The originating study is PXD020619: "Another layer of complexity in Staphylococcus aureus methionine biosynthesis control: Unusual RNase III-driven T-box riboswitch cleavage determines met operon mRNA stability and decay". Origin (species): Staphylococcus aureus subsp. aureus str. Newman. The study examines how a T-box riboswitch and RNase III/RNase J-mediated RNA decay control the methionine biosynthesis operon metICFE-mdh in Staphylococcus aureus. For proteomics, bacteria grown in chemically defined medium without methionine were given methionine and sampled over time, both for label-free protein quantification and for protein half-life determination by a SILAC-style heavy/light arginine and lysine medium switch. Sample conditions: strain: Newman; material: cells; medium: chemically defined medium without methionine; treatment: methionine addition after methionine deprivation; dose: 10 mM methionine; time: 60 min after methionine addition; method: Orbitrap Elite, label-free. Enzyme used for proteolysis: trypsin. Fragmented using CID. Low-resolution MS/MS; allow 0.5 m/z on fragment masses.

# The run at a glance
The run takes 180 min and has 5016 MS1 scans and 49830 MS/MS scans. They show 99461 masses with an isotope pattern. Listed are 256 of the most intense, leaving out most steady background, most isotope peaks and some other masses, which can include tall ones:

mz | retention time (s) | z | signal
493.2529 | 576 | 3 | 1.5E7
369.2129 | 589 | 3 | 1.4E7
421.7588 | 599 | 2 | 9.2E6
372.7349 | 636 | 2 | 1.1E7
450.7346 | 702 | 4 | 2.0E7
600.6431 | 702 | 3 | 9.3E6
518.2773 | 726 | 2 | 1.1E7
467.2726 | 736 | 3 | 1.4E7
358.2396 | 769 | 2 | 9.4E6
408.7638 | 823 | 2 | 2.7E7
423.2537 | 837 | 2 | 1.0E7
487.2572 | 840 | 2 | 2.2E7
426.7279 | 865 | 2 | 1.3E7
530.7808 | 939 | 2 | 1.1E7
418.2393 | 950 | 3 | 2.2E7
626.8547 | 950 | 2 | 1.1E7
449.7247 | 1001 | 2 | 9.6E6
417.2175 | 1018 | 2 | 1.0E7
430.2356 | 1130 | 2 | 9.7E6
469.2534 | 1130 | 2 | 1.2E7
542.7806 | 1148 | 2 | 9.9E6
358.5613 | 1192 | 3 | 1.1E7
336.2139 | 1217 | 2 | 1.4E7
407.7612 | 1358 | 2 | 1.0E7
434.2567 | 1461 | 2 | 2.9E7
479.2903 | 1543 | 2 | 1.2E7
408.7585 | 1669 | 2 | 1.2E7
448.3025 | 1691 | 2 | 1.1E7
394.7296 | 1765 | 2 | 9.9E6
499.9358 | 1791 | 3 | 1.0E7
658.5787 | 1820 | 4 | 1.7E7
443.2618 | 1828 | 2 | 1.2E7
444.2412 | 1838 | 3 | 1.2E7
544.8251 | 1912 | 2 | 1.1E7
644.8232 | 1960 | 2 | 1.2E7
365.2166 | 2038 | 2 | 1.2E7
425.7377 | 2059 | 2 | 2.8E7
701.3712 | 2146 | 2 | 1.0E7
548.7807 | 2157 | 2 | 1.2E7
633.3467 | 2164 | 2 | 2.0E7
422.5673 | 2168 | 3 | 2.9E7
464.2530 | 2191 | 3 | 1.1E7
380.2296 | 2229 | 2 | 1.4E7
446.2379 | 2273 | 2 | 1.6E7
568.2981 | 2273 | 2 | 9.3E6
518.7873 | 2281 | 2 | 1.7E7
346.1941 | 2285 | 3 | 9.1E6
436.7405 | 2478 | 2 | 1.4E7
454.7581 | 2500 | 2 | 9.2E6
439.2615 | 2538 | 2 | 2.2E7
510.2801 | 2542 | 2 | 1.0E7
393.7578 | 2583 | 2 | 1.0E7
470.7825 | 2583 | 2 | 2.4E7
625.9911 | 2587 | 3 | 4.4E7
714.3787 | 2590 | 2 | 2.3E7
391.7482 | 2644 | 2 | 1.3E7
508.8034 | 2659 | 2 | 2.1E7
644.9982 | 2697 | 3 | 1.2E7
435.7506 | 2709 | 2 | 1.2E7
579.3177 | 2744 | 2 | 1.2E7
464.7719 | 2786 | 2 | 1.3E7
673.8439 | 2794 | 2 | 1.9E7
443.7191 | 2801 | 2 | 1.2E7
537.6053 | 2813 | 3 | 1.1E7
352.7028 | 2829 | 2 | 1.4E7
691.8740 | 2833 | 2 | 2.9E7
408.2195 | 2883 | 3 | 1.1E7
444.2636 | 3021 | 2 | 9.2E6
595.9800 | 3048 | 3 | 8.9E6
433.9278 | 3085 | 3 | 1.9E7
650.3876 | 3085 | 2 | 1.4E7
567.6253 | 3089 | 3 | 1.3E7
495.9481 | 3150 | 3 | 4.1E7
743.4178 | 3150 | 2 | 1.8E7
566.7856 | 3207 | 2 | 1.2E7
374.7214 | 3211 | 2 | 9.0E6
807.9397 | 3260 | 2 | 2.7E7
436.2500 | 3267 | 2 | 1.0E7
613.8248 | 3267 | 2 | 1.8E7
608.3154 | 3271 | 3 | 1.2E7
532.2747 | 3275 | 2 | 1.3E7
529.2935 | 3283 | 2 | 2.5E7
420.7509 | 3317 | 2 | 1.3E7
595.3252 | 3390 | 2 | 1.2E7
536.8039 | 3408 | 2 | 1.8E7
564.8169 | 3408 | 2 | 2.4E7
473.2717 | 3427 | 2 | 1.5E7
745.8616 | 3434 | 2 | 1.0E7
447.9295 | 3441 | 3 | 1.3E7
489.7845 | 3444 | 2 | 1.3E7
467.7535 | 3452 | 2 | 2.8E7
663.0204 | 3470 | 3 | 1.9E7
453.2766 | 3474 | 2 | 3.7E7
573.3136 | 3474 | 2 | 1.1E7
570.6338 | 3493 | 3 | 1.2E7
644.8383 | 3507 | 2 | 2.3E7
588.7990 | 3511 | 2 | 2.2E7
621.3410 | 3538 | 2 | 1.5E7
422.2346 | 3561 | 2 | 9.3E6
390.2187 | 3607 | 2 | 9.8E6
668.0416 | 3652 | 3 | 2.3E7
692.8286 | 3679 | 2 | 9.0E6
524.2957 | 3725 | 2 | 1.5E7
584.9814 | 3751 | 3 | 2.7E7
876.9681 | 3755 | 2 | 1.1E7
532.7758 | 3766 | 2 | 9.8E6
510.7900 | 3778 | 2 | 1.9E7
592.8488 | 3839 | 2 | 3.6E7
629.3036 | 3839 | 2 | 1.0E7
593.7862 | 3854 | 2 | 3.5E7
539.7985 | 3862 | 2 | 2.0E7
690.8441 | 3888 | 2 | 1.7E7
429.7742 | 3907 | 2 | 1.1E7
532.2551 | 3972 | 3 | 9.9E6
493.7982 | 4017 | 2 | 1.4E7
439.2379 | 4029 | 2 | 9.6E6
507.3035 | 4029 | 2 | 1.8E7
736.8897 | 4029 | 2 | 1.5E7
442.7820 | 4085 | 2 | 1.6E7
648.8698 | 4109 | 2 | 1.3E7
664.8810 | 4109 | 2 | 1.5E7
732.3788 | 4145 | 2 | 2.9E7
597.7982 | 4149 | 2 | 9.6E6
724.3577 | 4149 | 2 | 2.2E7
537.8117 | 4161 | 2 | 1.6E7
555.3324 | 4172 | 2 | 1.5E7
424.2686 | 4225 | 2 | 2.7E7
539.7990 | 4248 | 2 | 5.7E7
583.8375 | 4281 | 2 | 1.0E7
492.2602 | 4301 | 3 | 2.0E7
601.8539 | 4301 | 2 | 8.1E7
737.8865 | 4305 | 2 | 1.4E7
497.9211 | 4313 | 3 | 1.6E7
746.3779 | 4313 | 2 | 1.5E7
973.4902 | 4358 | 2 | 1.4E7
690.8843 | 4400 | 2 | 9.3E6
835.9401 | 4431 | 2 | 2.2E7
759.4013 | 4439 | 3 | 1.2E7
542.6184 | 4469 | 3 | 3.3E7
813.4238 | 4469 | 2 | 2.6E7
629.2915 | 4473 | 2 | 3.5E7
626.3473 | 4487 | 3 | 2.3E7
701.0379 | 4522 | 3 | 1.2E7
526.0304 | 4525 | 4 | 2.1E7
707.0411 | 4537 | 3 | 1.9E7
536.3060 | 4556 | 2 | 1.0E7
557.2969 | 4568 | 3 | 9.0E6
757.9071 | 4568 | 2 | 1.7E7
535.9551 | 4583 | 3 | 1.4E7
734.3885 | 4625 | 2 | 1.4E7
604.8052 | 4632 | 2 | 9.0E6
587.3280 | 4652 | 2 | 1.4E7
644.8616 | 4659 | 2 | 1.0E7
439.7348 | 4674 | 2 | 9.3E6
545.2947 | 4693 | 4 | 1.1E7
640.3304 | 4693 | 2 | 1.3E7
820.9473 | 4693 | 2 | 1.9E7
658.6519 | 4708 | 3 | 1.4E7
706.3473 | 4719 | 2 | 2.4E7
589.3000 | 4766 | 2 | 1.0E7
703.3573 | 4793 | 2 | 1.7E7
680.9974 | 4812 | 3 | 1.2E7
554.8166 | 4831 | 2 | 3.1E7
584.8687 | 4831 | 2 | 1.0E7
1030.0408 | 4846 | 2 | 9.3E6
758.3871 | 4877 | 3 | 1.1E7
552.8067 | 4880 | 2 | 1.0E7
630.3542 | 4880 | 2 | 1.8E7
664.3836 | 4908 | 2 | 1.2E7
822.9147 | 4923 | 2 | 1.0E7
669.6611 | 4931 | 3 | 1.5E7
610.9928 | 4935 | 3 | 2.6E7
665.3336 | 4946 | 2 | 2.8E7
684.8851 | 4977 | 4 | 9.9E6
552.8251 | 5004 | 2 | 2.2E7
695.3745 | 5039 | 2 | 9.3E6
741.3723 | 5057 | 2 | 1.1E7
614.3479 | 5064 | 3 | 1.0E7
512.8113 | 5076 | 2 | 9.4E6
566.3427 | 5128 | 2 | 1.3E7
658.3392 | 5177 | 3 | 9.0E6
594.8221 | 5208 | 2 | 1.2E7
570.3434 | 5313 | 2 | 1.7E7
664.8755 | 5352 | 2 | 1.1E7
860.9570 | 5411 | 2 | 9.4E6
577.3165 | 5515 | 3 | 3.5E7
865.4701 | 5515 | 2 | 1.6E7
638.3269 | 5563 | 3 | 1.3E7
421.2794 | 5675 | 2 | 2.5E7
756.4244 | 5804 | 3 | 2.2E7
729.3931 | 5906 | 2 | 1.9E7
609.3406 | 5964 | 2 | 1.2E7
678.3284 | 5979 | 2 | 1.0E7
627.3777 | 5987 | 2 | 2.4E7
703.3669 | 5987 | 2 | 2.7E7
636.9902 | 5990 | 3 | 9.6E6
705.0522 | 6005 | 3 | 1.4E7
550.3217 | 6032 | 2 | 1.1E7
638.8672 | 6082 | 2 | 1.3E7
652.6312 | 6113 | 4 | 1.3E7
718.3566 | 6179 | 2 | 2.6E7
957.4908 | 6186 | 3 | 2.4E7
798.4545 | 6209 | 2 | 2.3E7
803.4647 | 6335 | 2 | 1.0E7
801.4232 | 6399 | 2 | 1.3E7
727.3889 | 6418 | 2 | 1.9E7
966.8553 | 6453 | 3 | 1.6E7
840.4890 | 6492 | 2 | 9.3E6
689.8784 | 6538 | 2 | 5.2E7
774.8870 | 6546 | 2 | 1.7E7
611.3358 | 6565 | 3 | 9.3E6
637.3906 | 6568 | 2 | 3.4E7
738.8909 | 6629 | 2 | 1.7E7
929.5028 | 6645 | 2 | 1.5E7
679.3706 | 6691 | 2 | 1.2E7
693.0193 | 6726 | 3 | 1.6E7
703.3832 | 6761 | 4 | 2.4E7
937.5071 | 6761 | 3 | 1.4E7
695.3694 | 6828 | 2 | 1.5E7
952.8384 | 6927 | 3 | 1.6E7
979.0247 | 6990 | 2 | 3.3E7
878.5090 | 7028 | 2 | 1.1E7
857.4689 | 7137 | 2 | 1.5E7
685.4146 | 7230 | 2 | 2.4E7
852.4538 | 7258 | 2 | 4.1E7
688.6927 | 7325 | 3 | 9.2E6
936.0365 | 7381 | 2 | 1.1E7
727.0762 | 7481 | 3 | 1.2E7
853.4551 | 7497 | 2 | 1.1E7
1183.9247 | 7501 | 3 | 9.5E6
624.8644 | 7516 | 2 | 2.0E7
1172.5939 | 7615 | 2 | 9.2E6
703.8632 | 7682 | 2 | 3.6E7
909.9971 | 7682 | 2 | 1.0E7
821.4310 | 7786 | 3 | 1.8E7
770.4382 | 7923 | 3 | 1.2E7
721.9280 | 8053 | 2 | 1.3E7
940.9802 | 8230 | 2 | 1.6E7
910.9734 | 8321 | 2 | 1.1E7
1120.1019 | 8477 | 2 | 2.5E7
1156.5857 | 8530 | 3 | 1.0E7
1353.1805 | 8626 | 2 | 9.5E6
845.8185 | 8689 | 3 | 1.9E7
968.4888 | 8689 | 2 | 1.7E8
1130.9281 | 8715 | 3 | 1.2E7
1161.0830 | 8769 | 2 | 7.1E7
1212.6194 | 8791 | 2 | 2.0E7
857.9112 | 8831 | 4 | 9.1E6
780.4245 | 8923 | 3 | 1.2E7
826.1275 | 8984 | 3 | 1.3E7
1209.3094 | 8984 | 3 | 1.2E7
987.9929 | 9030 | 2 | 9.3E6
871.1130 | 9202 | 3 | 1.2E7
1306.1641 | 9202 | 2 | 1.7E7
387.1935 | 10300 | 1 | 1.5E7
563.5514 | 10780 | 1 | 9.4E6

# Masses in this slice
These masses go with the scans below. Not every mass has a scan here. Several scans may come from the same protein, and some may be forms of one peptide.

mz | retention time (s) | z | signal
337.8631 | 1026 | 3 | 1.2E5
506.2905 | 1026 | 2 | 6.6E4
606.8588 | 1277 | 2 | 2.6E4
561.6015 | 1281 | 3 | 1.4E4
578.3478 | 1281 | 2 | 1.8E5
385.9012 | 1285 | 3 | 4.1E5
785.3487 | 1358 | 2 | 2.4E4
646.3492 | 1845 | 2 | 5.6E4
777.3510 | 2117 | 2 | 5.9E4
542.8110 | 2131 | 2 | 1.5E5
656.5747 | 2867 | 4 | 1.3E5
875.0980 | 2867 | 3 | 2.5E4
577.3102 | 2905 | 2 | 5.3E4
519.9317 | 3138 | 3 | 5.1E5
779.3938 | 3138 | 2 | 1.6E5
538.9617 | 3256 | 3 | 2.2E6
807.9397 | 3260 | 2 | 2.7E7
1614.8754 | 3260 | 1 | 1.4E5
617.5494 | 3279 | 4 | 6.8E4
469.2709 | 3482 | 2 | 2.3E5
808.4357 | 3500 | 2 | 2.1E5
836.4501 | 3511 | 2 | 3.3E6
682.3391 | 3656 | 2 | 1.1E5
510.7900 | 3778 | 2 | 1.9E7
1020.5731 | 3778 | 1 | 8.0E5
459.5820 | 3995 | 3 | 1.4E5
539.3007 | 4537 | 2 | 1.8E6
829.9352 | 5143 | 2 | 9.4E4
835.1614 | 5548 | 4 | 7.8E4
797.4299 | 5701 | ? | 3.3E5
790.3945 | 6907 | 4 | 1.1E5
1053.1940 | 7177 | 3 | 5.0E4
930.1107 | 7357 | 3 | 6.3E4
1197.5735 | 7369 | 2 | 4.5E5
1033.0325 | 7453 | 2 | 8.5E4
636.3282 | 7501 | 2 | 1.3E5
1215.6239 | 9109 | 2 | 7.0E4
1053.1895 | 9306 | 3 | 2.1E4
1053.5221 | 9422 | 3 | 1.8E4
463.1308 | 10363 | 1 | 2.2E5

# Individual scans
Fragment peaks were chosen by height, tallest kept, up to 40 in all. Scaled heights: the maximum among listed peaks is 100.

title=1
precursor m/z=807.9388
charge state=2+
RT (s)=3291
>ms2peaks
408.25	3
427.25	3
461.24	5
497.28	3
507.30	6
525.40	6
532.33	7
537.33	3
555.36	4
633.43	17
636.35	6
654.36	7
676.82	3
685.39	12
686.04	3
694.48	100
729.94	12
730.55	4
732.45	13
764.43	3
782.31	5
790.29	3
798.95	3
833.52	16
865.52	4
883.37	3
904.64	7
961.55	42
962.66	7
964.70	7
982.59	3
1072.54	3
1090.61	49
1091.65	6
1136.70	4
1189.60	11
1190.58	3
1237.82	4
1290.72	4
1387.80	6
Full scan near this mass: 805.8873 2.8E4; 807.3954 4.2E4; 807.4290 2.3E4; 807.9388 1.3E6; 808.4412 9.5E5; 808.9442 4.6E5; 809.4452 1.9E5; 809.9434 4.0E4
Assignments: y4+ (461.24), y5+ (532.33), y6+ (633.43), y7+ (732.45), y8+ (833.52), y9+ (904.64), y10+ (961.55), y11+ (1090.61), y12+ (1189.60), y13+ (1290.72), y14+ (1387.80), y14++ (694.48), y15++ (729.94), b6+ (525.40), b7+ (654.36), b9+ (782.31), b10+ (883.37), b11+ (982.59), y11-H2O+ (1072.54), y14-H2O++ (685.39), b5-H2O+ (408.25), b6-H2O+ (507.30), b7-H2O+ (636.35), b9-H2O+ (764.43), b10-H2O+ (865.52), b13-H2O+ (1136.70), a6+ (497.28), prec-H2O++ (798.95), y10+ isotope (962.66), y11+ isotope (1091.65), y12+ isotope (1190.58)
Call: VGAPTVEGATVTATVNK [almost certain]
Protein: Large ribosomal subunit protein bL21 (rplU, A6QHI9)

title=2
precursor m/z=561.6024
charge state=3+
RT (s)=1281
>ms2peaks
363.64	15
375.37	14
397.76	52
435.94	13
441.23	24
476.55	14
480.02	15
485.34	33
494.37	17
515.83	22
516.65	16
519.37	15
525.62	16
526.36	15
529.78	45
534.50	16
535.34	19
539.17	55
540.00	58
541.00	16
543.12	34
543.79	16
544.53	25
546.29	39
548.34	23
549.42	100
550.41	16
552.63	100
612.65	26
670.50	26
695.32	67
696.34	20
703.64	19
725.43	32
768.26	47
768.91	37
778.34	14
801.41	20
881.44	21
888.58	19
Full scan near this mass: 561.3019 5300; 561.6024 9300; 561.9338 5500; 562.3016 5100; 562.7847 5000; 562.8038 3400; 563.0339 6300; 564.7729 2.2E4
Assignments: y5+ (548.34), y6+ (695.32), y7++ (397.76), y8+ (881.44), y8++ (441.23), b6+ (670.50), b7+ (801.41), b8+ (888.58), b9++ (494.37), b14++ (768.26), b8-H2O++ (435.94), b9-H2O++ (485.34), y6+ isotope (696.34)
Call: KQNGELMSVM[Oxidation]SQGEK selected as M+1 [almost certain]
Protein: Alkylhydroperoxidase AhpD family protein (NWMN_2371, A0A0H3KIR5)

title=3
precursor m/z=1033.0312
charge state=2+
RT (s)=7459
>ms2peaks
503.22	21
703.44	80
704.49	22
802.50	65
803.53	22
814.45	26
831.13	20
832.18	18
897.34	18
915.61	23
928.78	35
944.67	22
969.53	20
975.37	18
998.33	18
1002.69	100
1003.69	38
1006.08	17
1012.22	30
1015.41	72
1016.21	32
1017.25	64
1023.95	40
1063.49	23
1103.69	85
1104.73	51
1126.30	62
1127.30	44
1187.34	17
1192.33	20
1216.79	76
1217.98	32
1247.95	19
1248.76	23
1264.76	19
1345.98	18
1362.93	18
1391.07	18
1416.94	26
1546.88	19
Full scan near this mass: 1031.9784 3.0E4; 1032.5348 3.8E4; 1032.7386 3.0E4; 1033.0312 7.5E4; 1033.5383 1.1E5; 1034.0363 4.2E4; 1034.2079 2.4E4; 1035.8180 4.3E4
Assignments: y7+ (703.44), y8+ (802.50), y9+ (915.61), y10+ (1002.69), y11+ (1103.69), y12+ (1216.79), y14+ (1416.94), b9+ (1063.49), b4-NH3+ (503.22), b8-H2O+ (944.67), b14-NH3+ (1546.88), prec-H2O++ (1023.95), y7+ isotope (704.49), y8+ isotope (803.53), y10+ isotope (1003.69), y11+ isotope (1104.73), y12+ isotope (1217.98)
Call: QNNYESLLTSIVSNNIGAK [highly likely]
Protein: Uncharacterized protein (NWMN_0770, A0A0H3K6W5)

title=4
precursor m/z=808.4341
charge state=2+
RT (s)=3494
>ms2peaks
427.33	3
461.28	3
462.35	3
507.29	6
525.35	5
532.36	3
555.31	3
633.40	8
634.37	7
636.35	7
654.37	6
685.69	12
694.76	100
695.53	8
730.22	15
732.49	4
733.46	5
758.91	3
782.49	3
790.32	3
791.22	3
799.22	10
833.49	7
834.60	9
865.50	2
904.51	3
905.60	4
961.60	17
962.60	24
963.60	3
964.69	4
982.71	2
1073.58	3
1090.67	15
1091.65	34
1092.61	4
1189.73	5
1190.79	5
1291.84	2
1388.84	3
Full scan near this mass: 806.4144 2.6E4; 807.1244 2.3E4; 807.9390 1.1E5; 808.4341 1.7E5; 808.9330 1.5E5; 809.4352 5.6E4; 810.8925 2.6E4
Against scan 1, this peptide measures about 0.99 Da heavier. The peaks in common include that scan's b6+, b7+, b9+, b11+, y14++ and y15++.
Assignments: y4+ (462.35), y6+ (634.37), y7+ (733.46), y8+ (834.60), y9+ (905.60), y10+ (962.60), y11+ (1091.65), y13+ (1291.84), y14+ (1388.84), y14++ (694.76), y15++ (730.22), y16++ (758.91), b6+ (525.35), b7+ (654.37), b9+ (782.49), b11+ (982.71), y11-H2O+ (1073.58), b6-H2O+ (507.29), b7-H2O+ (636.35), b10-H2O+ (865.50), b11-H2O+ (964.69), prec-H2O++ (799.22), y10+ isotope (963.60), y11+ isotope (1092.61)
Call: VGAPTVEGATVTATVN[Deamidated]K [more likely than not]
Protein: Large ribosomal subunit protein bL21 (rplU, A6QHI9), if the peptide is right

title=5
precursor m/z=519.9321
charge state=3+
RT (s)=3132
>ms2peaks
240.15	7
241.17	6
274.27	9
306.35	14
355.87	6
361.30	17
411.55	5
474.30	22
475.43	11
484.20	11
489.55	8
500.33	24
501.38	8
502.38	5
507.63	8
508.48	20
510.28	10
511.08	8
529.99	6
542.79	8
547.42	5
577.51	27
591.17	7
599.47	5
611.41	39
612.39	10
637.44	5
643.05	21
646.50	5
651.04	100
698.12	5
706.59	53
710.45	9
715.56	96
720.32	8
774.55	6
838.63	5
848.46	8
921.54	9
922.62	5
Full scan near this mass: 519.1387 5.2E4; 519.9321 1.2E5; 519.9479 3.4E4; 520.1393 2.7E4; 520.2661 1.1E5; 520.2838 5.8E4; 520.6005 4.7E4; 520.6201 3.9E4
Assignments: y2+ (361.30), y3+ (474.30), y4+ (611.41), y4++ (306.35), y5+ (710.45), y5++ (355.87), y6+ (838.63), y7++ (484.20), y9++ (577.51), y10++ (651.04), y11++ (715.56), b6+ (720.32), b7+ (848.46), b9++ (542.79), b10++ (599.47), y11-H2O++ (706.59), b2-H2O+ (240.15), y4+ isotope (612.39)
Call: KEFGEEQVHIWR [almost certain]
Protein: 2,3-bisphosphoglycerate-dependent phosphoglycerate mutase (gpmA, A6QJQ5)

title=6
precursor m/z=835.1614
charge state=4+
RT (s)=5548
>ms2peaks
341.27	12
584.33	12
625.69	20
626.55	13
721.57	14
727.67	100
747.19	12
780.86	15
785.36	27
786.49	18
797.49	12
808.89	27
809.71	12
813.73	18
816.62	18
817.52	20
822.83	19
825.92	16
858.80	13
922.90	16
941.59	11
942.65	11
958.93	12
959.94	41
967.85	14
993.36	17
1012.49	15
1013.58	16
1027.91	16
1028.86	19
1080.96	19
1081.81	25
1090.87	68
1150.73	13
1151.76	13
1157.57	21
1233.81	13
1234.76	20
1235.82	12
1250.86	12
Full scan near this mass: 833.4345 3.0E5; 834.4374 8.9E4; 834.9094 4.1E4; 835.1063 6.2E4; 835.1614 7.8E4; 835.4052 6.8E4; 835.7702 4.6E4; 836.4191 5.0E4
Assignments: no ion series assigned
Call: unassigned

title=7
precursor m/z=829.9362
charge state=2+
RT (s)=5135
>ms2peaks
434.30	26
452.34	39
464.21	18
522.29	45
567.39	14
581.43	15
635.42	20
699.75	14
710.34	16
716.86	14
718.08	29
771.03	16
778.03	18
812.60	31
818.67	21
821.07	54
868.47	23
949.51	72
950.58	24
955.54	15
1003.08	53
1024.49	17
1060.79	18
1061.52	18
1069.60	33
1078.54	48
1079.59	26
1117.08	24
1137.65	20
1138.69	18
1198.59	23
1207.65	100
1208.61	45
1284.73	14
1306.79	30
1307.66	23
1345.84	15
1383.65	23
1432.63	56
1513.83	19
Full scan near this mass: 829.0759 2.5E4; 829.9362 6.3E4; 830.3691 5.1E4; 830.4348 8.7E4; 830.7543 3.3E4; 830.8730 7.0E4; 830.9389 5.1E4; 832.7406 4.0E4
Assignments: y4+ (522.29), y5+ (635.42), y8+ (949.51), y9+ (1078.54), y10+ (1207.65), y11+ (1306.79), y12++ (718.08), b4+ (452.34), b5+ (581.43), b6+ (710.34), b9+ (1024.49), b10+ (1137.65), b11+ (1284.73), b12+ (1383.65), y9-NH3+ (1061.52), b4-H2O+ (434.30), prec-H2O++ (821.07), y8+ isotope (950.58), y9+ isotope (1079.59), b10+ isotope (1138.69), y10+ isotope (1208.61), y11+ isotope (1307.66)
Call: [Gln->pyro-Glu]-QIKVEEGQEIFVEK [almost certain]
Protein: Large ribosomal subunit protein bL21 (rplU, A6QHI9)

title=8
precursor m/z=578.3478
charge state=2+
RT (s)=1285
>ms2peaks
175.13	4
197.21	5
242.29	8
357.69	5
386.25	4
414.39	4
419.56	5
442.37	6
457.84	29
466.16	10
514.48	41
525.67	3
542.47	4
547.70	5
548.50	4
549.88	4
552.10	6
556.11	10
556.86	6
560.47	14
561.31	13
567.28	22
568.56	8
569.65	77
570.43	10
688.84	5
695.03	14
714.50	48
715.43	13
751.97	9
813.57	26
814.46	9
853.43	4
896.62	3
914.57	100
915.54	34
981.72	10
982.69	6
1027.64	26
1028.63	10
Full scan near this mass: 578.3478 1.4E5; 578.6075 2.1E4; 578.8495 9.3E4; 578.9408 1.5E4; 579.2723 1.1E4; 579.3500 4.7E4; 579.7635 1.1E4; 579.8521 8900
Assignments: y1+ (175.13), y3+ (466.16), y4+ (567.28), y5+ (714.50), y5++ (357.69), y6+ (813.57), y7+ (914.57), y7++ (457.84), y8+ (1027.64), y8++ (514.48), b2+ (242.29), b4+ (442.37), b7+ (853.43), b8+ (981.72), y7-H2O+ (896.62), a4+ (414.39), prec-H2O++ (569.65), y5+ isotope (715.43), y6+ isotope (814.46), y7+ isotope (915.54), b8+ isotope (982.69), y8+ isotope (1028.63)
Call: KITVFTYKR [almost certain]
Protein: Large ribosomal subunit protein bL21 (rplU, A6QHI9)

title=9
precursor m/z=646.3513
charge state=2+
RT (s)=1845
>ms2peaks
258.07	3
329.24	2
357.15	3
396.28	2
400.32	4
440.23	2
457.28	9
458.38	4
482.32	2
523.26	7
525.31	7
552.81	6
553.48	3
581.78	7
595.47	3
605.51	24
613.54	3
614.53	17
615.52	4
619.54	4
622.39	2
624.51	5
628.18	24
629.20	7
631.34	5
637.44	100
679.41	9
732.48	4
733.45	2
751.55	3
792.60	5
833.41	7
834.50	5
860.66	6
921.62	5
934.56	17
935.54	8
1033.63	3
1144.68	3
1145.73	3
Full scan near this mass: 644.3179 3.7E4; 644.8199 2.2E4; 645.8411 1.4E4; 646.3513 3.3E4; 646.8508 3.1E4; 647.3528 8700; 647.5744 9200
Assignments: y4+ (523.26), y5+ (622.39), y6+ (679.41), y7+ (792.60), y8+ (921.62), b5+ (613.54), y5-NH3+ (605.51), y10-H2O+ (1144.68), b4-H2O+ (482.32), b5-H2O+ (595.47), b7-H2O+ (751.55), prec-H2O++ (637.44)
Call: ELKELGVTQM[Oxidation]K [almost certain]
Protein: Alkylhydroperoxidase AhpD family protein (NWMN_2371, A0A0H3KIR5)

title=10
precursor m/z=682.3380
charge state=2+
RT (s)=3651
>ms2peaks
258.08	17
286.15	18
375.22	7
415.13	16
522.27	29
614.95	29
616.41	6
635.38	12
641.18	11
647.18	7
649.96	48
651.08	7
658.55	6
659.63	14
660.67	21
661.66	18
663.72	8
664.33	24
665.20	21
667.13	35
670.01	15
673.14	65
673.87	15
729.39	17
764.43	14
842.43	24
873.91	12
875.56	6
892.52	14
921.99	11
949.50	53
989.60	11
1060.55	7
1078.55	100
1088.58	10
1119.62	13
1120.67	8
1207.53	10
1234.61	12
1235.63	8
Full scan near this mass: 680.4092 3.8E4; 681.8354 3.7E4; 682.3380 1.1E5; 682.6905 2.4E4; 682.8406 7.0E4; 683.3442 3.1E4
Relative to scan 7, this peptide measures about 295.20 Da lighter. The peaks in common include that scan's y4+, y5+, y8+, y9+ and y10+. Moved by the same mass: that scan's b5+ to 286.15 (b2+ here), b6+ to 415.13 (b3+ here), b9+ to 729.39 (b6+ here), b10+ to 842.43 (b7+ here), b11+ to 989.60 (b8+ here).
Assignments: y3+ (375.22), y4+ (522.27), y5+ (635.38), y6+ (764.43), y7+ (892.52), y8+ (949.50), y9+ (1078.55), y10+ (1207.53), b2+ (286.15), b3+ (415.13), b6+ (729.39), b7+ (842.43), b8+ (989.60), b9+ (1088.58), y7-NH3+ (875.56), a2+ or y2-H2O+ (258.08), prec-H2O++ (673.14)
Call: [Carbamidomethyl]-VEEGQEIFVEK [more likely than not]
Protein: Large ribosomal subunit protein bL21 (rplU, A6QHI9), if the peptide is right

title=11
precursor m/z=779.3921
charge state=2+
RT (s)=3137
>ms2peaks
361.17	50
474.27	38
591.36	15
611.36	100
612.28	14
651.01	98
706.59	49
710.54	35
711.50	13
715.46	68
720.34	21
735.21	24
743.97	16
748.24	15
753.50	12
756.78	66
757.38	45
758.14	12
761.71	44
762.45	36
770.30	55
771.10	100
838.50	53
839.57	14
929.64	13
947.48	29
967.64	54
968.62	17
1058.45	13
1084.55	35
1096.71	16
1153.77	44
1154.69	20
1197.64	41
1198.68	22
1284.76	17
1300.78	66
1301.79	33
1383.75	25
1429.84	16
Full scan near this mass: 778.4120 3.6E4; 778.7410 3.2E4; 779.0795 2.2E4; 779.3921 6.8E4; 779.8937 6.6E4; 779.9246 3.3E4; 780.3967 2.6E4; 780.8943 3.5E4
The same neutral mass as scan 5, at another charge and at about the same time. Shared peaks include that scan's b6+, y2+, y3+, y4+, y5+, y6+, y10++ and y11++.
Assignments: y2+ (361.17), y3+ (474.27), y4+ (611.36), y5+ (710.54), y6+ (838.50), y7+ (967.64), y8+ (1096.71), y9+ (1153.77), y10+ (1300.78), y10++ (651.01), y11+ (1429.84), y11++ (715.46), b5+ (591.36), b6+ (720.34), b8+ (947.48), b9+ (1084.55), b10+ (1197.64), b11+ (1383.75), prec-H2O++ (770.30), y4+ isotope (612.28), y5+ isotope (711.50), y6+ isotope (839.57), y7+ isotope (968.62), y9+ isotope (1154.69), b10+ isotope (1198.68), y10+ isotope (1301.79)
Call: KEFGEEQVHIWR [almost certain]
Protein: 2,3-bisphosphoglycerate-dependent phosphoglycerate mutase (gpmA, A6QJQ5)

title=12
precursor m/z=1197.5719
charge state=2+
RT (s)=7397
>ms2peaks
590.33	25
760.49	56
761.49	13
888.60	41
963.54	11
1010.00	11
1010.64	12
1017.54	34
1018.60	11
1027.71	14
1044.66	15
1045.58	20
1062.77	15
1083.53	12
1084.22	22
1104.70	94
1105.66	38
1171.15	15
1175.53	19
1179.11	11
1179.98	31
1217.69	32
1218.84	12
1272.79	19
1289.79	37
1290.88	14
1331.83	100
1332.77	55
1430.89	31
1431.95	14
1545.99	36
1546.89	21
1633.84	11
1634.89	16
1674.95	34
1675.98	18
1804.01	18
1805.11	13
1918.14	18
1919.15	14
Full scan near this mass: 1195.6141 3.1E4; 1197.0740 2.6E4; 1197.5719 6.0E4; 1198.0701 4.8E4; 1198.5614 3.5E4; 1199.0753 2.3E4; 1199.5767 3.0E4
Assignments: y5+ (590.33), y7+ (760.49), y8+ (888.60), y9+ (1017.54), y10+ (1104.70), y11+ (1217.69), y12+ (1331.83), y13+ (1430.89), y14+ (1545.99), y15+ (1674.95), y18++ (1010.00), y19++ (1083.53), b8+ (963.54), b9+ (1062.77), b11+ (1289.79), b14+ (1633.84), b16+ (1804.01), b9-H2O+ (1044.66), b9-NH3+ (1045.58), b11-NH3+ (1272.79), y17+ or b17+ (1918.14), y7+ isotope (761.49), y9+ isotope (1018.60), y10+ isotope (1105.66), y11+ isotope (1218.84), b11+ isotope (1290.88), y12+ isotope (1332.77), y13+ isotope (1431.95), y14+ isotope (1546.89), y15+ isotope (1675.98), b16+ isotope (1805.11)
Call: NLFTGWEDVNLSEQGINEATR selected as M+1 [highly likely]
Protein: 2,3-bisphosphoglycerate-dependent phosphoglycerate mutase (gpmA, A6QJQ5)

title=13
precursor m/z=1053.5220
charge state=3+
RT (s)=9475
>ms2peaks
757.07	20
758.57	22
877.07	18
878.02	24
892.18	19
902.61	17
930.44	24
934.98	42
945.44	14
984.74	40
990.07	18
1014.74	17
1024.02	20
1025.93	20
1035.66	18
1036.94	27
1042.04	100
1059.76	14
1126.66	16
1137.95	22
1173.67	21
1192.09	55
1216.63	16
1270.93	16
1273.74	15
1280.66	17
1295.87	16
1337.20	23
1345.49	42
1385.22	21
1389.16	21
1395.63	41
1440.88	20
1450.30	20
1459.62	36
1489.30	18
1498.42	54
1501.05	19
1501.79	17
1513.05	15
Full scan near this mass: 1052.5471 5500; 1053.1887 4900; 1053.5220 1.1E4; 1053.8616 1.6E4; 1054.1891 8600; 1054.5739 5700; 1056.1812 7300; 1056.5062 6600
Assignments: y6+ (758.57), y8+ (930.44), y13+ (1501.79), y18++ (1059.76), y21++ (1216.63), y23++ (1345.49), y24++ (1395.63), y25++ (1459.62), y25-H2O++ (1450.30), b15-H2O++ (877.07), b21-H2O++ (1192.09), b16-H2O++ or b16-NH3++ (934.98), y11+ or a11+ (1273.74)
Call: QIKVEEGQEIFVEKLDVN[Deamidated]EGDTFTFDK [less likely]; alternatively QIKVEEGQ[Deamidated]EIFVEKLDVNEGDTFTFDK [less likely]; alternatively QIKVEEGQEIFVEKLDVNEGDTFTFDK selected as M+1 [less likely]
Protein: Large ribosomal subunit protein bL21 (rplU, A6QHI9), if the peptide is right

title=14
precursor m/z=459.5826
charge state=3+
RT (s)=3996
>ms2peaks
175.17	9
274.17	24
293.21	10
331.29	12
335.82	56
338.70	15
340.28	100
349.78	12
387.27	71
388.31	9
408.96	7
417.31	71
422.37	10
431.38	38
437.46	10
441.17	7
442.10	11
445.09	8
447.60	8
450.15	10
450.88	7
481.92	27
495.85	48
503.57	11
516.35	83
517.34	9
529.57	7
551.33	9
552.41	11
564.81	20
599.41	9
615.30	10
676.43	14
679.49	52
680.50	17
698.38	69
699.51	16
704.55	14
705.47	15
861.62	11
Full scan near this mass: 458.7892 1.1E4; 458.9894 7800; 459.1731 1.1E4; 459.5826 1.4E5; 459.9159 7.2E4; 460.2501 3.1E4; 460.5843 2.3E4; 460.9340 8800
Assignments: y1+ (175.17), y2+ (274.17), y3+ (387.27), y4+ (516.35), y5+ (679.49), y5++ (340.28), y11++ (615.30), b6+ (599.41), b7+ (698.38), b7++ (349.78), b8++ (431.38), b9++ (495.85), b10++ (552.41), b8-H2O++ (422.37), y3+ isotope (388.31), y4+ isotope (517.34), y5+ isotope (680.50), b7+ isotope (699.51)
Call: FGHSLGVYEIVR [almost certain]
Protein: Uncharacterized protein (NWMN_0575, A0A0H3K6J3)

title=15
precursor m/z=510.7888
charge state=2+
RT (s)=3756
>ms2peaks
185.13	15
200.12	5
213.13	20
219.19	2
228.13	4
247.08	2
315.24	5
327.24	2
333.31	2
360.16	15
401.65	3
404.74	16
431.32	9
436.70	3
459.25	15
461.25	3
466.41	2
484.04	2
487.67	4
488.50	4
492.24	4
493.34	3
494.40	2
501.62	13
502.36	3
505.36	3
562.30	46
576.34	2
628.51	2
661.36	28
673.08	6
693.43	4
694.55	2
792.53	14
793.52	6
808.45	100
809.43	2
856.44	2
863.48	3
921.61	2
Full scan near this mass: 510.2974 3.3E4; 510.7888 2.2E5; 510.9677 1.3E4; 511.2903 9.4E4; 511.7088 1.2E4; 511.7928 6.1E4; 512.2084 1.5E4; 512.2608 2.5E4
Assignments: y3+ (333.31), y5+ (505.36), y6+ (562.30), y7+ (661.36), y8+ (808.45), y8++ (404.74), y9+ (921.61), y9++ (461.25), b2+ (213.13), b3+ (360.16), b4+ (459.25), y2-H2O+ (228.13), y3-H2O+ (315.24), b9-H2O+ (856.44), a2+ (185.13), a4+ (431.32), prec-H2O++ (501.62), y8+ isotope (809.43)
Call: VLFVGGDSVK [almost certain]
Protein: Large ribosomal subunit protein bL21 (rplU, A6QHI9)

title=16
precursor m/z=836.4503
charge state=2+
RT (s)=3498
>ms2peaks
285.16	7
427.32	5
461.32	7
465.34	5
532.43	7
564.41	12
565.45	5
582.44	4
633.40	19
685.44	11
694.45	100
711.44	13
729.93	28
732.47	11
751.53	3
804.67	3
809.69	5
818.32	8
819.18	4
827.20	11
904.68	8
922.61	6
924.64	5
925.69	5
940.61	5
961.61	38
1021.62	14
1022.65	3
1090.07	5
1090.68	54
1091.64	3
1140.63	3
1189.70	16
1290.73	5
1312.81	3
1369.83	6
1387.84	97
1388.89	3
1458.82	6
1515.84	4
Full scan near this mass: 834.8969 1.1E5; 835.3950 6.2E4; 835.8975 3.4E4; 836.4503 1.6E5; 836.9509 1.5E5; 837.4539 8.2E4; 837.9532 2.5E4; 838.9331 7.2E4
Against scan 1, this peptide measures about 57.02 Da heavier. Recurring here: scan 1's y9+, y10+, y11+, y12+, y13+, y14+, y14++ and y15++. Shifted by that mass: scan 1's b6+ to 582.44, b7+ to 711.44, b10+ to 940.61.
Assignments: y4+ (461.32), y5+ (532.43), y6+ (633.40), y7+ (732.47), y9+ (904.68), y10+ (961.61), y11+ (1090.68), y12+ (1189.70), y13+ (1290.73), y14+ (1387.84), y14++ (694.45), y15+ (1458.82), y15++ (729.93), y16+ (1515.84), b3+ (285.16), b6+ (582.44), b7+ (711.44), b10+ (940.61), b12+ (1140.63), b14+ (1312.81), y14-H2O+ (1369.83), y14-H2O++ (685.44), b5-H2O+ (465.34), b6-H2O+ (564.41), b10-H2O+ (922.61), b11-H2O+ (1021.62), prec-H2O++ (827.20), b6-H2O+ isotope (565.45), b11-H2O+ isotope (1022.65), y11+ isotope (1091.64), y14+ isotope (1388.89)
Call: [Carbamidomethyl]-VGAPTVEGATVTATVNK [more likely than not]
Protein: Large ribosomal subunit protein bL21 (rplU, A6QHI9), if the peptide is right

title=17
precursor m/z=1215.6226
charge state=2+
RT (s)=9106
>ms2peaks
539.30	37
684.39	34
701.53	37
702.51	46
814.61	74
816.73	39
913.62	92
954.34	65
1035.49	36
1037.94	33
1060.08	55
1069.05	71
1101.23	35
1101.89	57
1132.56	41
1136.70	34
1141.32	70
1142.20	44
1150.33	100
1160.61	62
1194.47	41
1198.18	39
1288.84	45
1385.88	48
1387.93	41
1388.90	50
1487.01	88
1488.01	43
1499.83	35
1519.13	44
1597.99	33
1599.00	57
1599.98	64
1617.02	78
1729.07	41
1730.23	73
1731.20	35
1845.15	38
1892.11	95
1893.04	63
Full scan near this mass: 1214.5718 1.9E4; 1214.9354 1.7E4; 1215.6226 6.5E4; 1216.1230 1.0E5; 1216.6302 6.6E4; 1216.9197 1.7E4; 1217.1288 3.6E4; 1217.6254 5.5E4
Assignments: y5+ (701.53), y6+ (814.61), y7+ (913.62), y11+ (1385.88), y12+ (1487.01), y13+ (1599.98), y14+ (1729.07), y15+ (1892.11), y18++ (1101.23), y19++ (1136.70), b7+ (702.51), b11+ (1160.61), b13+ (1388.90), b15+ (1617.02), b17+ (1845.15), b20++ (1150.33), b15-H2O+ (1599.00), y12+ isotope (1488.01), y15+ isotope (1893.04)
Call: TGAPLVYELTDDLEVIDKYYL [almost certain]
Protein: 2,3-bisphosphoglycerate-dependent phosphoglycerate mutase (gpmA, A6QJQ5)

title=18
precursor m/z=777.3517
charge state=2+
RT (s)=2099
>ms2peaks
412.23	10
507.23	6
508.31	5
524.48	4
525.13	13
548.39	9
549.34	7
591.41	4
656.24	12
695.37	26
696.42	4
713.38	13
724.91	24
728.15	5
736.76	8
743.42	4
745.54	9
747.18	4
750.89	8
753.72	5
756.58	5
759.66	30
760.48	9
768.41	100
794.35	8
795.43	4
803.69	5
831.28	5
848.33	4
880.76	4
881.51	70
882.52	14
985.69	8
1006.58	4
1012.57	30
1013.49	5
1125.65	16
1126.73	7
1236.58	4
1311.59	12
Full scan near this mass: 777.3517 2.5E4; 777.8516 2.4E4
Assignments: y5+ (548.39), y6+ (695.37), y7+ (794.35), y8+ (881.51), y9+ (1012.57), y10+ (1125.65), y12+ (1311.59), y13++ (713.38), b7+ (760.48), b9+ (1006.58), y11-H2O+ (1236.58), b4-NH3+ (412.23), b5-H2O+ (524.48), b7-NH3+ (743.42), b6-NH3+ or y12++ (656.24), prec-H2O++ (768.41), y6+ isotope (696.42), y7+ isotope (795.43), y8+ isotope (882.52), y9+ isotope (1013.49), y10+ isotope (1126.73)
Call: QNGELMSVM[Oxidation]SQGEK [almost certain]
Protein: Alkylhydroperoxidase AhpD family protein (NWMN_2371, A0A0H3KIR5)

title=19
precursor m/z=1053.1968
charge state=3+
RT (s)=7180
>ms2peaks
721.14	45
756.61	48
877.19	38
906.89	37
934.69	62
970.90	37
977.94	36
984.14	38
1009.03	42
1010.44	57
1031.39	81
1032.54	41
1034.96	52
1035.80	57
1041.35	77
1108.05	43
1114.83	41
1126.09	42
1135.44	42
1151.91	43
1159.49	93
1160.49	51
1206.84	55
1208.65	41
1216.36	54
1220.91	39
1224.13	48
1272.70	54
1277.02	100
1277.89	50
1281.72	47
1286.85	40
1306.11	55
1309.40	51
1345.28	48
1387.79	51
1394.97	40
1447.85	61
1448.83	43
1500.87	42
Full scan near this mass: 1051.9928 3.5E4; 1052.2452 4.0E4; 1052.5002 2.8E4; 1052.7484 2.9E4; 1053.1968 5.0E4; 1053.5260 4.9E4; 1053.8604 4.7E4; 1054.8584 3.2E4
Assignments: y11+ (1272.70), y12+ (1387.79), y13+ (1500.87), y21++ (1216.36), y23++ (1345.28), y24++ (1394.97), b19++ (1114.83)
Call: QIKVEEGQEIFVEKLDVNEGDTFTFDK [highly likely]
Protein: Large ribosomal subunit protein bL21 (rplU, A6QHI9)

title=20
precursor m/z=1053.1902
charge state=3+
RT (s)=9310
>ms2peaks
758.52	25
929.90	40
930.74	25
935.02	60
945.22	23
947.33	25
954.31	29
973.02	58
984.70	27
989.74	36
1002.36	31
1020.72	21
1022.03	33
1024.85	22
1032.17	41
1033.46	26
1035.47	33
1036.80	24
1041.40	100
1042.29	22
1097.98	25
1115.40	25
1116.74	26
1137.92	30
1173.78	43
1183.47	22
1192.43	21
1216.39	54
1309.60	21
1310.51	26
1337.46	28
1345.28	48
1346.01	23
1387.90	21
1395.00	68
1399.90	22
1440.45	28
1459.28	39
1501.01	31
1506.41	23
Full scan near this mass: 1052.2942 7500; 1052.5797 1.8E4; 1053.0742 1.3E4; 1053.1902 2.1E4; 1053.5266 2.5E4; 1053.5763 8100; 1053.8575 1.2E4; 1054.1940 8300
Same precursor as scan 19, but 35 min later. Shared peaks include scan 19's y12+, y13+, y21++, y23++ and y24++.
Assignments: y6+ (758.52), y10+ (1173.78), y12+ (1387.90), y13+ (1501.01), y17++ (1002.36), y21++ (1216.39), y23++ (1345.28), y24++ (1395.00), y25+++ (973.02), b18-H2O++ or b9+ (1041.40), b26++ or y26-H2O++ (1506.41)
Call: QIKVEEGQEIFVEKLDVNEGDTFTFDK [highly likely]
Protein: Large ribosomal subunit protein bL21 (rplU, A6QHI9)

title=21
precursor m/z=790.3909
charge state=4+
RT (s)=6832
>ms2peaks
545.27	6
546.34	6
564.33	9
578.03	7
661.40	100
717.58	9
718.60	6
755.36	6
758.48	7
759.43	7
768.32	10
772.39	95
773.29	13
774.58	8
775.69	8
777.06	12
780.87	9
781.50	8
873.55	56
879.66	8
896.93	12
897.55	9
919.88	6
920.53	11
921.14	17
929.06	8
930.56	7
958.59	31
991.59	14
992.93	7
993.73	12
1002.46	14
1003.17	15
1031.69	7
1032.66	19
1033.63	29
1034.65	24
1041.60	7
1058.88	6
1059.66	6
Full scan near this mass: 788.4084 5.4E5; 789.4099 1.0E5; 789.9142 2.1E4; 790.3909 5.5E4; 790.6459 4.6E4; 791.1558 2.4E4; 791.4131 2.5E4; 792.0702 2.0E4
Assignments: y6+ (758.48), y7+ (873.55), y15++ (879.66), y16++ (929.06), y17++ (1002.46), y23+++ (897.55), b17++ or y17-H2O++ (993.73)
Call: QIKVEEGQ[Deamidated]EIFVEKLDVNEGDTFTFDK [less likely]; alternatively Q[Deamidated]IKVEEGQEIFVEKLDVNEGDTFTFDK [less likely]; alternatively QIKVEEGQEIFVEKLDVNEGDTFTFDK selected as M+1 [less likely]; alternatively QIKVEEGQEIFVEKLDVN[Deamidated]EGDTFTFDK [less likely]
Protein: Large ribosomal subunit protein bL21 (rplU, A6QHI9), if the peptide is right

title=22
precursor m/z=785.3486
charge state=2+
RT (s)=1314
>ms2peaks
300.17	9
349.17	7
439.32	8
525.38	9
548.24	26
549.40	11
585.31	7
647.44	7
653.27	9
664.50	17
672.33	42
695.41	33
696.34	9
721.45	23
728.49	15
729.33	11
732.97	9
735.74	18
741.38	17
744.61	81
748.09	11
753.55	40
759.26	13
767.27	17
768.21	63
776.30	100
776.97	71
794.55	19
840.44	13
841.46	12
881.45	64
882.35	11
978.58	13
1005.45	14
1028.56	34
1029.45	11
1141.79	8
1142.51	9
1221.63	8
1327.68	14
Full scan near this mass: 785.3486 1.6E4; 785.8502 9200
Against scan 18, this peptide measures about 15.99 Da heavier. Shared peaks include scan 18's y5+, y6+, y7+ and y8+. Moved by the same mass, divided by the ion's charge: that scan's y9+ to 1028.56, y10+ to 1141.79, y12+ to 1327.68, y13++ to 721.45.
Assignments: y5+ (548.24), y6+ (695.41), y7+ (794.55), y8+ (881.45), y9+ (1028.56), y10+ (1141.79), y12+ (1327.68), y12++ (664.50), y13++ (721.45), b3+ (300.17), b5-NH3+ (525.38), b6-NH3+ (672.33), b9-NH3+ (1005.45), prec-H2O++ (776.30), y5+ isotope (549.40), y6+ isotope (696.34), y8+ isotope (882.35), y9+ isotope (1029.45)
Call: QNGELM[Oxidation]SVM[Oxidation]SQGEK [almost certain]
Protein: Alkylhydroperoxidase AhpD family protein (NWMN_2371, A0A0H3KIR5)

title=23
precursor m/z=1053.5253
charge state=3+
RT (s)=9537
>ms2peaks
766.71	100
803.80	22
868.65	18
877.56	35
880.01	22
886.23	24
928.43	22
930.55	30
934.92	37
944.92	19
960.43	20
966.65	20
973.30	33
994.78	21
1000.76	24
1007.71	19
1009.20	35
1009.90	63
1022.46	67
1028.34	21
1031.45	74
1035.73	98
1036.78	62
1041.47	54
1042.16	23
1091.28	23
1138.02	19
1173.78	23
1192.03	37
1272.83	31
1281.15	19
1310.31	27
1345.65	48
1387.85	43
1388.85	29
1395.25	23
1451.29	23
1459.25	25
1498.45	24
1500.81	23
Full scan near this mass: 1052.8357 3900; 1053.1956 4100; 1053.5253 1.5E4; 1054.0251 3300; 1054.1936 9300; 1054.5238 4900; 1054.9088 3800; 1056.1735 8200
Assignments: y8+ (930.55), y15++ (880.01), y22++ (1281.15), y23++ (1345.65), y24++ (1395.25), y25++ (1459.25), y25+++ (973.30), b9+ (1041.47), b15++ (886.23), b25+++ (966.65)
Call: QIKVEEGQEIFVEKLDVN[Deamidated]EGDTFTFDK [less likely]; alternatively QIKVEEGQ[Deamidated]EIFVEKLDVNEGDTFTFDK [less likely]; alternatively QIKVEEGQEIFVEKLDVNEGDTFTFDK selected as M+1 [less likely]
Protein: Large ribosomal subunit protein bL21 (rplU, A6QHI9), if the peptide is right

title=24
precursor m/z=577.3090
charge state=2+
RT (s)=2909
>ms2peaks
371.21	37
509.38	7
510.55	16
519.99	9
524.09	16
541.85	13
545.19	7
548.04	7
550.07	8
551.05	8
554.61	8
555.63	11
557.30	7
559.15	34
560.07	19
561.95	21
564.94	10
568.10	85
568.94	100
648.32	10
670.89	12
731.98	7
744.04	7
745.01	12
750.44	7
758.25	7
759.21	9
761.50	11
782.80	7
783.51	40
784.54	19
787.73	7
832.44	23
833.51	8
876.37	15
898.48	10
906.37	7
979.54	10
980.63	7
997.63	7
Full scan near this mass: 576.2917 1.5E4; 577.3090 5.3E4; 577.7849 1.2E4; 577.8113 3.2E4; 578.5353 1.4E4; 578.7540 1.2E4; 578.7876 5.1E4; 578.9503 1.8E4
Assignments: y6+ (783.51), y7+ (898.48), y8+ (997.63), b3+ (371.21), b5+ (648.32), b6+ (761.50), b7+ (832.44), b8+ (979.54), prec-H2O++ (568.10), y6+ isotope (784.54), b7+ isotope (833.51), b8+ isotope (980.63)
Call: RVDNYIAFR [almost certain]
Protein: Uncharacterized protein (NWMN_0999, A0A0H3K848)

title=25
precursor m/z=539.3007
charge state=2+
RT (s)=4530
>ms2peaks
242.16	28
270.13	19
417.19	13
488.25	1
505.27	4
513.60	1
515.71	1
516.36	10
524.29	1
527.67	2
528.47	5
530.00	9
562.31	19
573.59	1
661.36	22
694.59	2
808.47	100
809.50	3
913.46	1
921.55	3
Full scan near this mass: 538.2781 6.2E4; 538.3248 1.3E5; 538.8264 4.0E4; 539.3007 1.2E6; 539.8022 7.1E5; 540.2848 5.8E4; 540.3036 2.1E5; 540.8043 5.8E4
Relative to scan 15, this peptide measures about 57.02 Da heavier. Shared peaks include scan 15's y5+, y6+, y7+, y8+ and y9+. Moved by the same mass: scan 15's b2+ to 270.13, b3+ to 417.19, b4+ to 516.36.
Assignments: y5+ (505.27), y6+ (562.31), y7+ (661.36), y8+ (808.47), y9+ (921.55), b2+ (270.13), b3+ (417.19), b4+ (516.36), b9-H2O+ (913.46), a2+ (242.16), prec-H2O++ (530.00), y8+ isotope (809.50)
Call: [Carbamidomethyl]-VLFVGGDSVK [more likely than not]
Protein: Large ribosomal subunit protein bL21 (rplU, A6QHI9), if the peptide is right

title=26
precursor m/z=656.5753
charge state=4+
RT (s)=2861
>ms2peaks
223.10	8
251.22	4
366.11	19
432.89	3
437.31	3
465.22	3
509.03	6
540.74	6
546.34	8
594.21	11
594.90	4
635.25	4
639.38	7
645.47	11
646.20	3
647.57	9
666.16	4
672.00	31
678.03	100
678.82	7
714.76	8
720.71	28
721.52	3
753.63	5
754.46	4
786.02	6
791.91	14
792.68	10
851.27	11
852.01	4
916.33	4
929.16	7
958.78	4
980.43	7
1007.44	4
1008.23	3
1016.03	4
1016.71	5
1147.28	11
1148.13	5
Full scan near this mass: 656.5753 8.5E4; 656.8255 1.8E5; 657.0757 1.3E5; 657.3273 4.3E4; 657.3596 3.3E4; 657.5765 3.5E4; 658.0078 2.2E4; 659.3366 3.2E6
Assignments: y7++ (432.89), y16+++ (645.47), y17++ (1016.03), y17+++ (678.03), y18+++ (720.71), y19+++ (753.63), y20+++ (791.91), b2+ (251.22), b3+ (366.11), b4+ (465.22), b20++ (1147.28), a2+ (223.10), y18-H2O+++ or y18-NH3+++ (714.76)
Call: SYDVKPPAETEEQREAYLADRR [highly likely]
Protein: 2,3-bisphosphoglycerate-dependent phosphoglycerate mutase (gpmA, A6QJQ5)

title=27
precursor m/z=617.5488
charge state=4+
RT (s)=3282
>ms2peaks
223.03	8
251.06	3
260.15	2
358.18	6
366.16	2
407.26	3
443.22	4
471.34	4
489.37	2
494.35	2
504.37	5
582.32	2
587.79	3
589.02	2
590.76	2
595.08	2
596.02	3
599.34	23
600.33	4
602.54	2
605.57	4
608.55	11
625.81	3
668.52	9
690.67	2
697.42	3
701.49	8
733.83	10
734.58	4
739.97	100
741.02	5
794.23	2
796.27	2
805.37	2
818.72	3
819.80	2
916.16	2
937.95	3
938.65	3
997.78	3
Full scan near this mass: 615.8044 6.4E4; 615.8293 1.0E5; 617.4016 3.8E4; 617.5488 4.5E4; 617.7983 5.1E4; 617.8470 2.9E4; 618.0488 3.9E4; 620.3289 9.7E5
Compared with scan 26, the neutral mass is about 156.11 Da lighter. Shared peaks include that scan's b2+ and b3+. Shifted by that mass, divided by the ion's charge: scan 26's y17++ to 937.95 (y16++ here), y18+++ to 668.52 (y17+++ here), y19+++ to 701.49 (y18+++ here), y20+++ to 739.97 (y19+++ here).
Assignments: y16++ (937.95), y17+++ (668.52), y18+++ (701.49), y19+++ (739.97), b2+ (251.06), b3+ (366.16), b16++ (916.16), y19-H2O+++ (733.83), a2+ (223.03)
Call: SYDVKPPAETEEQREAYLADR [almost certain]
Protein: 2,3-bisphosphoglycerate-dependent phosphoglycerate mutase (gpmA, A6QJQ5)

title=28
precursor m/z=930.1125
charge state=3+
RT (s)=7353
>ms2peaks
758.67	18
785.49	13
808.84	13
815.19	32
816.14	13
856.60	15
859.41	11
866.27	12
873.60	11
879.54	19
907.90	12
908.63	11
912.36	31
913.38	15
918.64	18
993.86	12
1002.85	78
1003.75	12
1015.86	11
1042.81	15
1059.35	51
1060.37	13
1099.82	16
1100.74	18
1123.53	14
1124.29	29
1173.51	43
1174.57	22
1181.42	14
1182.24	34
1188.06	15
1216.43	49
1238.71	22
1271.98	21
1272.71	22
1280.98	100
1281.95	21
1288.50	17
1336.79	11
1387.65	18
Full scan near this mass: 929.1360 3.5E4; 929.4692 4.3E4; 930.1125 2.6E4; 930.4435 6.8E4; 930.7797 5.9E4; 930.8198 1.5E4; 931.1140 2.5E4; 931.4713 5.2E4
Relative to scan 20, the neutral mass is about 369.23 Da lighter. Recurring here: scan 20's y10+, y12+, y17++ and y21++.
Assignments: y7+ (873.60), y10+ (1173.51), y11+ (1272.71), y12+ (1387.65), y14++ (815.19), y15++ (879.54), y17++ (1002.85), y19++ (1123.53), y20++ (1188.06), y21++ (1216.43), y22++ (1280.98), b7+ (785.49), b11+ (1288.50), b14++ (808.84), b18++ (1015.86), y9+ or y18++ (1059.35), y10+ isotope (1174.57)
Call: VEEGQEIFVEKLDVNEGDTFTFDK [almost certain]
Protein: Large ribosomal subunit protein bL21 (rplU, A6QHI9)

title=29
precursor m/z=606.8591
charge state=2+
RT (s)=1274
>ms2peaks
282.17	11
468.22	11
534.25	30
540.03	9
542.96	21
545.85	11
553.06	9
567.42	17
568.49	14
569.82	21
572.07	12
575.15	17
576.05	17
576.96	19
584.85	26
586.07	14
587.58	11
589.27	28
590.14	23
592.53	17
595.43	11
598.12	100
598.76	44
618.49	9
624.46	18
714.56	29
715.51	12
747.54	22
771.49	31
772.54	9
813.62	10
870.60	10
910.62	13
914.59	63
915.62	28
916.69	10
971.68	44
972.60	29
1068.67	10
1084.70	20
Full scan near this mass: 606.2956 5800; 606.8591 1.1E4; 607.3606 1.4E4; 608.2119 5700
Assignments: no ion series assigned
Call: unidentified

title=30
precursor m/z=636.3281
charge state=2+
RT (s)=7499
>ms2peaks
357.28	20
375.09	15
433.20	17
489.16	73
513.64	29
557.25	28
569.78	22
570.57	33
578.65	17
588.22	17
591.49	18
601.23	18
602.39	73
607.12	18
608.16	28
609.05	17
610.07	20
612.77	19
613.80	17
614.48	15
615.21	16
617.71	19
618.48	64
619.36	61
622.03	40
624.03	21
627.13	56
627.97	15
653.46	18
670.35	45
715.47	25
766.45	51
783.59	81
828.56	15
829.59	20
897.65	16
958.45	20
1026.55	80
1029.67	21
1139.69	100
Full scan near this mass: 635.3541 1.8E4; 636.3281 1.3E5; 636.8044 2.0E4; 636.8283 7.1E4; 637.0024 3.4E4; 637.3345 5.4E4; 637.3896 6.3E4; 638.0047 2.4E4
Assignments: y3+ (375.09), y4+ (489.16), y5+ (602.39), y6+ (715.47), y7+ (829.59), y8+ (958.45), b5+ (557.25), b6+ (670.35), b7+ (783.59), b8+ (897.65), b9+ (1026.55), b10+ (1139.69), y3-H2O+ (357.28), b6-NH3+ (653.46), b7-NH3+ (766.45), prec-H2O++ (627.13)
Call: EAIENLINELN [almost certain]
Protein: Uncharacterized protein (NWMN_0575, A0A0H3K6J3)

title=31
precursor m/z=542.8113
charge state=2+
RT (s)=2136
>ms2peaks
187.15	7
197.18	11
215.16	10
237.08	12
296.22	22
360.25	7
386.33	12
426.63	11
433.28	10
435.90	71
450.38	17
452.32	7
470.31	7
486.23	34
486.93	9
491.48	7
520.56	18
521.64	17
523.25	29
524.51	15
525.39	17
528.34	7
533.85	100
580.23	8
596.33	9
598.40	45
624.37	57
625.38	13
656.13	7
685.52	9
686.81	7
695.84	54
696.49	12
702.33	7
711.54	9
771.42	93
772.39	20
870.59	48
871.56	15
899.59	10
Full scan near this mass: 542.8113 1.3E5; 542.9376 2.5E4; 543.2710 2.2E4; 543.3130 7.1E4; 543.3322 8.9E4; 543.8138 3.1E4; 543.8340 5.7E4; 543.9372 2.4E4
Assignments: y2+ (360.25), y3+ (523.25), y4+ (624.37), y5+ (771.42), y5++ (386.33), y6+ (870.59), y6++ (435.90), y7++ (486.23), b2+ (215.16), b2-H2O+ (197.18), b3-H2O+ (296.22), a2+ (187.15), a4+ (433.28), prec-H2O++ (533.85), y4+ isotope (625.38), y5+ isotope (772.39), y6+ isotope (871.56)
Call: ITVFTYK[Carbamidomethyl]R [more likely than not]
Protein: Large ribosomal subunit protein bL21 (rplU, A6QHI9), if the peptide is right

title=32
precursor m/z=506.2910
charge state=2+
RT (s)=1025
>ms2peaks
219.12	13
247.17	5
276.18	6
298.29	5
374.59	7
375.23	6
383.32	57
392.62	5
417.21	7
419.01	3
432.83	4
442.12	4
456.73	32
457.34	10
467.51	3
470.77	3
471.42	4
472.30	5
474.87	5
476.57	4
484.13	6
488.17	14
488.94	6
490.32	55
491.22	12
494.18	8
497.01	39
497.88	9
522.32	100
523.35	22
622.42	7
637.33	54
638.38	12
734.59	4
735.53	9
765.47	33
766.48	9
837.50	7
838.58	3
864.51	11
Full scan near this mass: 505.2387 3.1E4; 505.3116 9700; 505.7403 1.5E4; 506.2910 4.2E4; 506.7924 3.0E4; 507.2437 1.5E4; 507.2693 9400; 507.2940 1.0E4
Assignments: y4+ (522.32), y5+ (637.33), y6+ (765.47), y6++ (383.32), y7++ (456.73), b2+ (247.17), b3+ (375.23), b4+ (490.32), b7+ (837.50), b4-H2O+ (472.30), a2+ (219.12), prec-H2O++ (497.01), b4+ isotope (491.22), y4+ isotope (523.35), y5+ isotope (638.38), y6+ isotope (766.48), b7+ isotope (838.58)
Call: VFKDPIHR [almost certain]
Protein: Uncharacterized protein (NWMN_0575, A0A0H3K6J3)

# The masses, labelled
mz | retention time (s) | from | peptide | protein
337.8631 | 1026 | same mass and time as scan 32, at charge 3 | VFKDPIHR | Uncharacterized protein (A0A0H3K6J3)
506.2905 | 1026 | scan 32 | VFKDPIHR | Uncharacterized protein (A0A0H3K6J3)
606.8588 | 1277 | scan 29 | unlabelled | -
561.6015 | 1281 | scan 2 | KQNGELMSVM[Oxidation]SQGEK selected as M+1 | Alkylhydroperoxidase AhpD family protein (A0A0H3KIR5)
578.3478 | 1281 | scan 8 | KITVFTYKR | rplU
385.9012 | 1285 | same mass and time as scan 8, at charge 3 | KITVFTYKR | rplU
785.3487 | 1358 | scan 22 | QNGELM[Oxidation]SVM[Oxidation]SQGEK | Alkylhydroperoxidase AhpD family protein (A0A0H3KIR5)
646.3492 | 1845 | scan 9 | ELKELGVTQM[Oxidation]K | Alkylhydroperoxidase AhpD family protein (A0A0H3KIR5)
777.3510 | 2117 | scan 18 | QNGELMSVM[Oxidation]SQGEK | Alkylhydroperoxidase AhpD family protein (A0A0H3KIR5)
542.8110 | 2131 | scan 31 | ITVFTYK[Carbamidomethyl]R (uncertain) | rplU, if the peptide is right
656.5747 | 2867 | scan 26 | SYDVKPPAETEEQREAYLADRR | gpmA
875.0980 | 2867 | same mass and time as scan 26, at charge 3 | SYDVKPPAETEEQREAYLADRR | gpmA
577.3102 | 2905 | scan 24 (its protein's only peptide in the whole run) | RVDNYIAFR | Uncharacterized protein (A0A0H3K848) (rests on one peptide)
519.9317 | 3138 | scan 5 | KEFGEEQVHIWR | gpmA
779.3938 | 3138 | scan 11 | KEFGEEQVHIWR | gpmA
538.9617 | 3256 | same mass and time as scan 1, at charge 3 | VGAPTVEGATVTATVNK | rplU
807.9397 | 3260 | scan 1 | VGAPTVEGATVTATVNK | rplU
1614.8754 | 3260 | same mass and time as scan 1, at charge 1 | VGAPTVEGATVTATVNK | rplU
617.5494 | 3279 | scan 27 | SYDVKPPAETEEQREAYLADR | gpmA
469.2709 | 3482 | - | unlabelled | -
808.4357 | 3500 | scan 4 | VGAPTVEGATVTATVN[Deamidated]K (uncertain) | rplU, if the peptide is right
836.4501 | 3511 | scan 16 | [Carbamidomethyl]-VGAPTVEGATVTATVNK (uncertain) | rplU, if the peptide is right
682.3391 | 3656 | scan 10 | [Carbamidomethyl]-VEEGQEIFVEK (uncertain) | rplU, if the peptide is right
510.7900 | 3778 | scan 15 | VLFVGGDSVK | rplU
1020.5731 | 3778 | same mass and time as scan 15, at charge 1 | VLFVGGDSVK | rplU
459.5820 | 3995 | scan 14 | FGHSLGVYEIVR | Uncharacterized protein (A0A0H3K6J3)
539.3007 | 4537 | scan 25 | [Carbamidomethyl]-VLFVGGDSVK (uncertain) | rplU, if the peptide is right
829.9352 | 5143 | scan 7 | [Gln->pyro-Glu]-QIKVEEGQEIFVEK | rplU
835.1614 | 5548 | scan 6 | unlabelled | -
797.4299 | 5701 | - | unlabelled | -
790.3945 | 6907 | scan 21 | QIKVEEGQ[Deamidated]EIFVEKLDVNEGDTFTFDK (only a guess) | rplU, if the peptide is right
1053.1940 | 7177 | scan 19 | QIKVEEGQEIFVEKLDVNEGDTFTFDK | rplU
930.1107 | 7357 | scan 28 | VEEGQEIFVEKLDVNEGDTFTFDK | rplU
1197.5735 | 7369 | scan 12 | NLFTGWEDVNLSEQGINEATR selected as M+1 | gpmA
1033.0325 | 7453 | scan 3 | QNNYESLLTSIVSNNIGAK | Uncharacterized protein (A0A0H3K6W5)
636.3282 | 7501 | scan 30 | EAIENLINELN | Uncharacterized protein (A0A0H3K6J3)
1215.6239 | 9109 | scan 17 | TGAPLVYELTDDLEVIDKYYL | gpmA
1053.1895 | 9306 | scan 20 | QIKVEEGQEIFVEKLDVNEGDTFTFDK | rplU
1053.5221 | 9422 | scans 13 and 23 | QIKVEEGQEIFVEKLDVN[Deamidated]EGDTFTFDK (only a guess) | rplU, if the peptide is right
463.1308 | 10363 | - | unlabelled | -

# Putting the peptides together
- Scans 1, 7, 8, 15, 19, 20 and 28: 6 peptides of Large ribosomal subunit protein bL21 (rplU, A6QHI9). These scans cover residues 11-64 and 70-78 of its 102 residues. Scans 4, 10, 13, 16, 21, 23, 25 and 31 may belong here too.
- Scans 2, 9, 18 and 22: 3 peptides of Alkylhydroperoxidase AhpD family protein (NWMN_2371, A0A0H3KIR5). These scans cover residues 7-21 and 56-66 of its 140 residues.
- Scans 5, 11, 12, 17, 26 and 27: 5 peptides of 2,3-bisphosphoglycerate-dependent phosphoglycerate mutase (gpmA, A6QJQ5). These scans cover residues 18-38, 103-114, 116-137 and 208-228 of its 228 residues.
- Scans 14, 30 and 32: 3 peptides of Uncharacterized protein (NWMN_0575, A0A0H3K6J3). These scans cover residues 15-22, 64-75 and 421-431 of its 431 residues.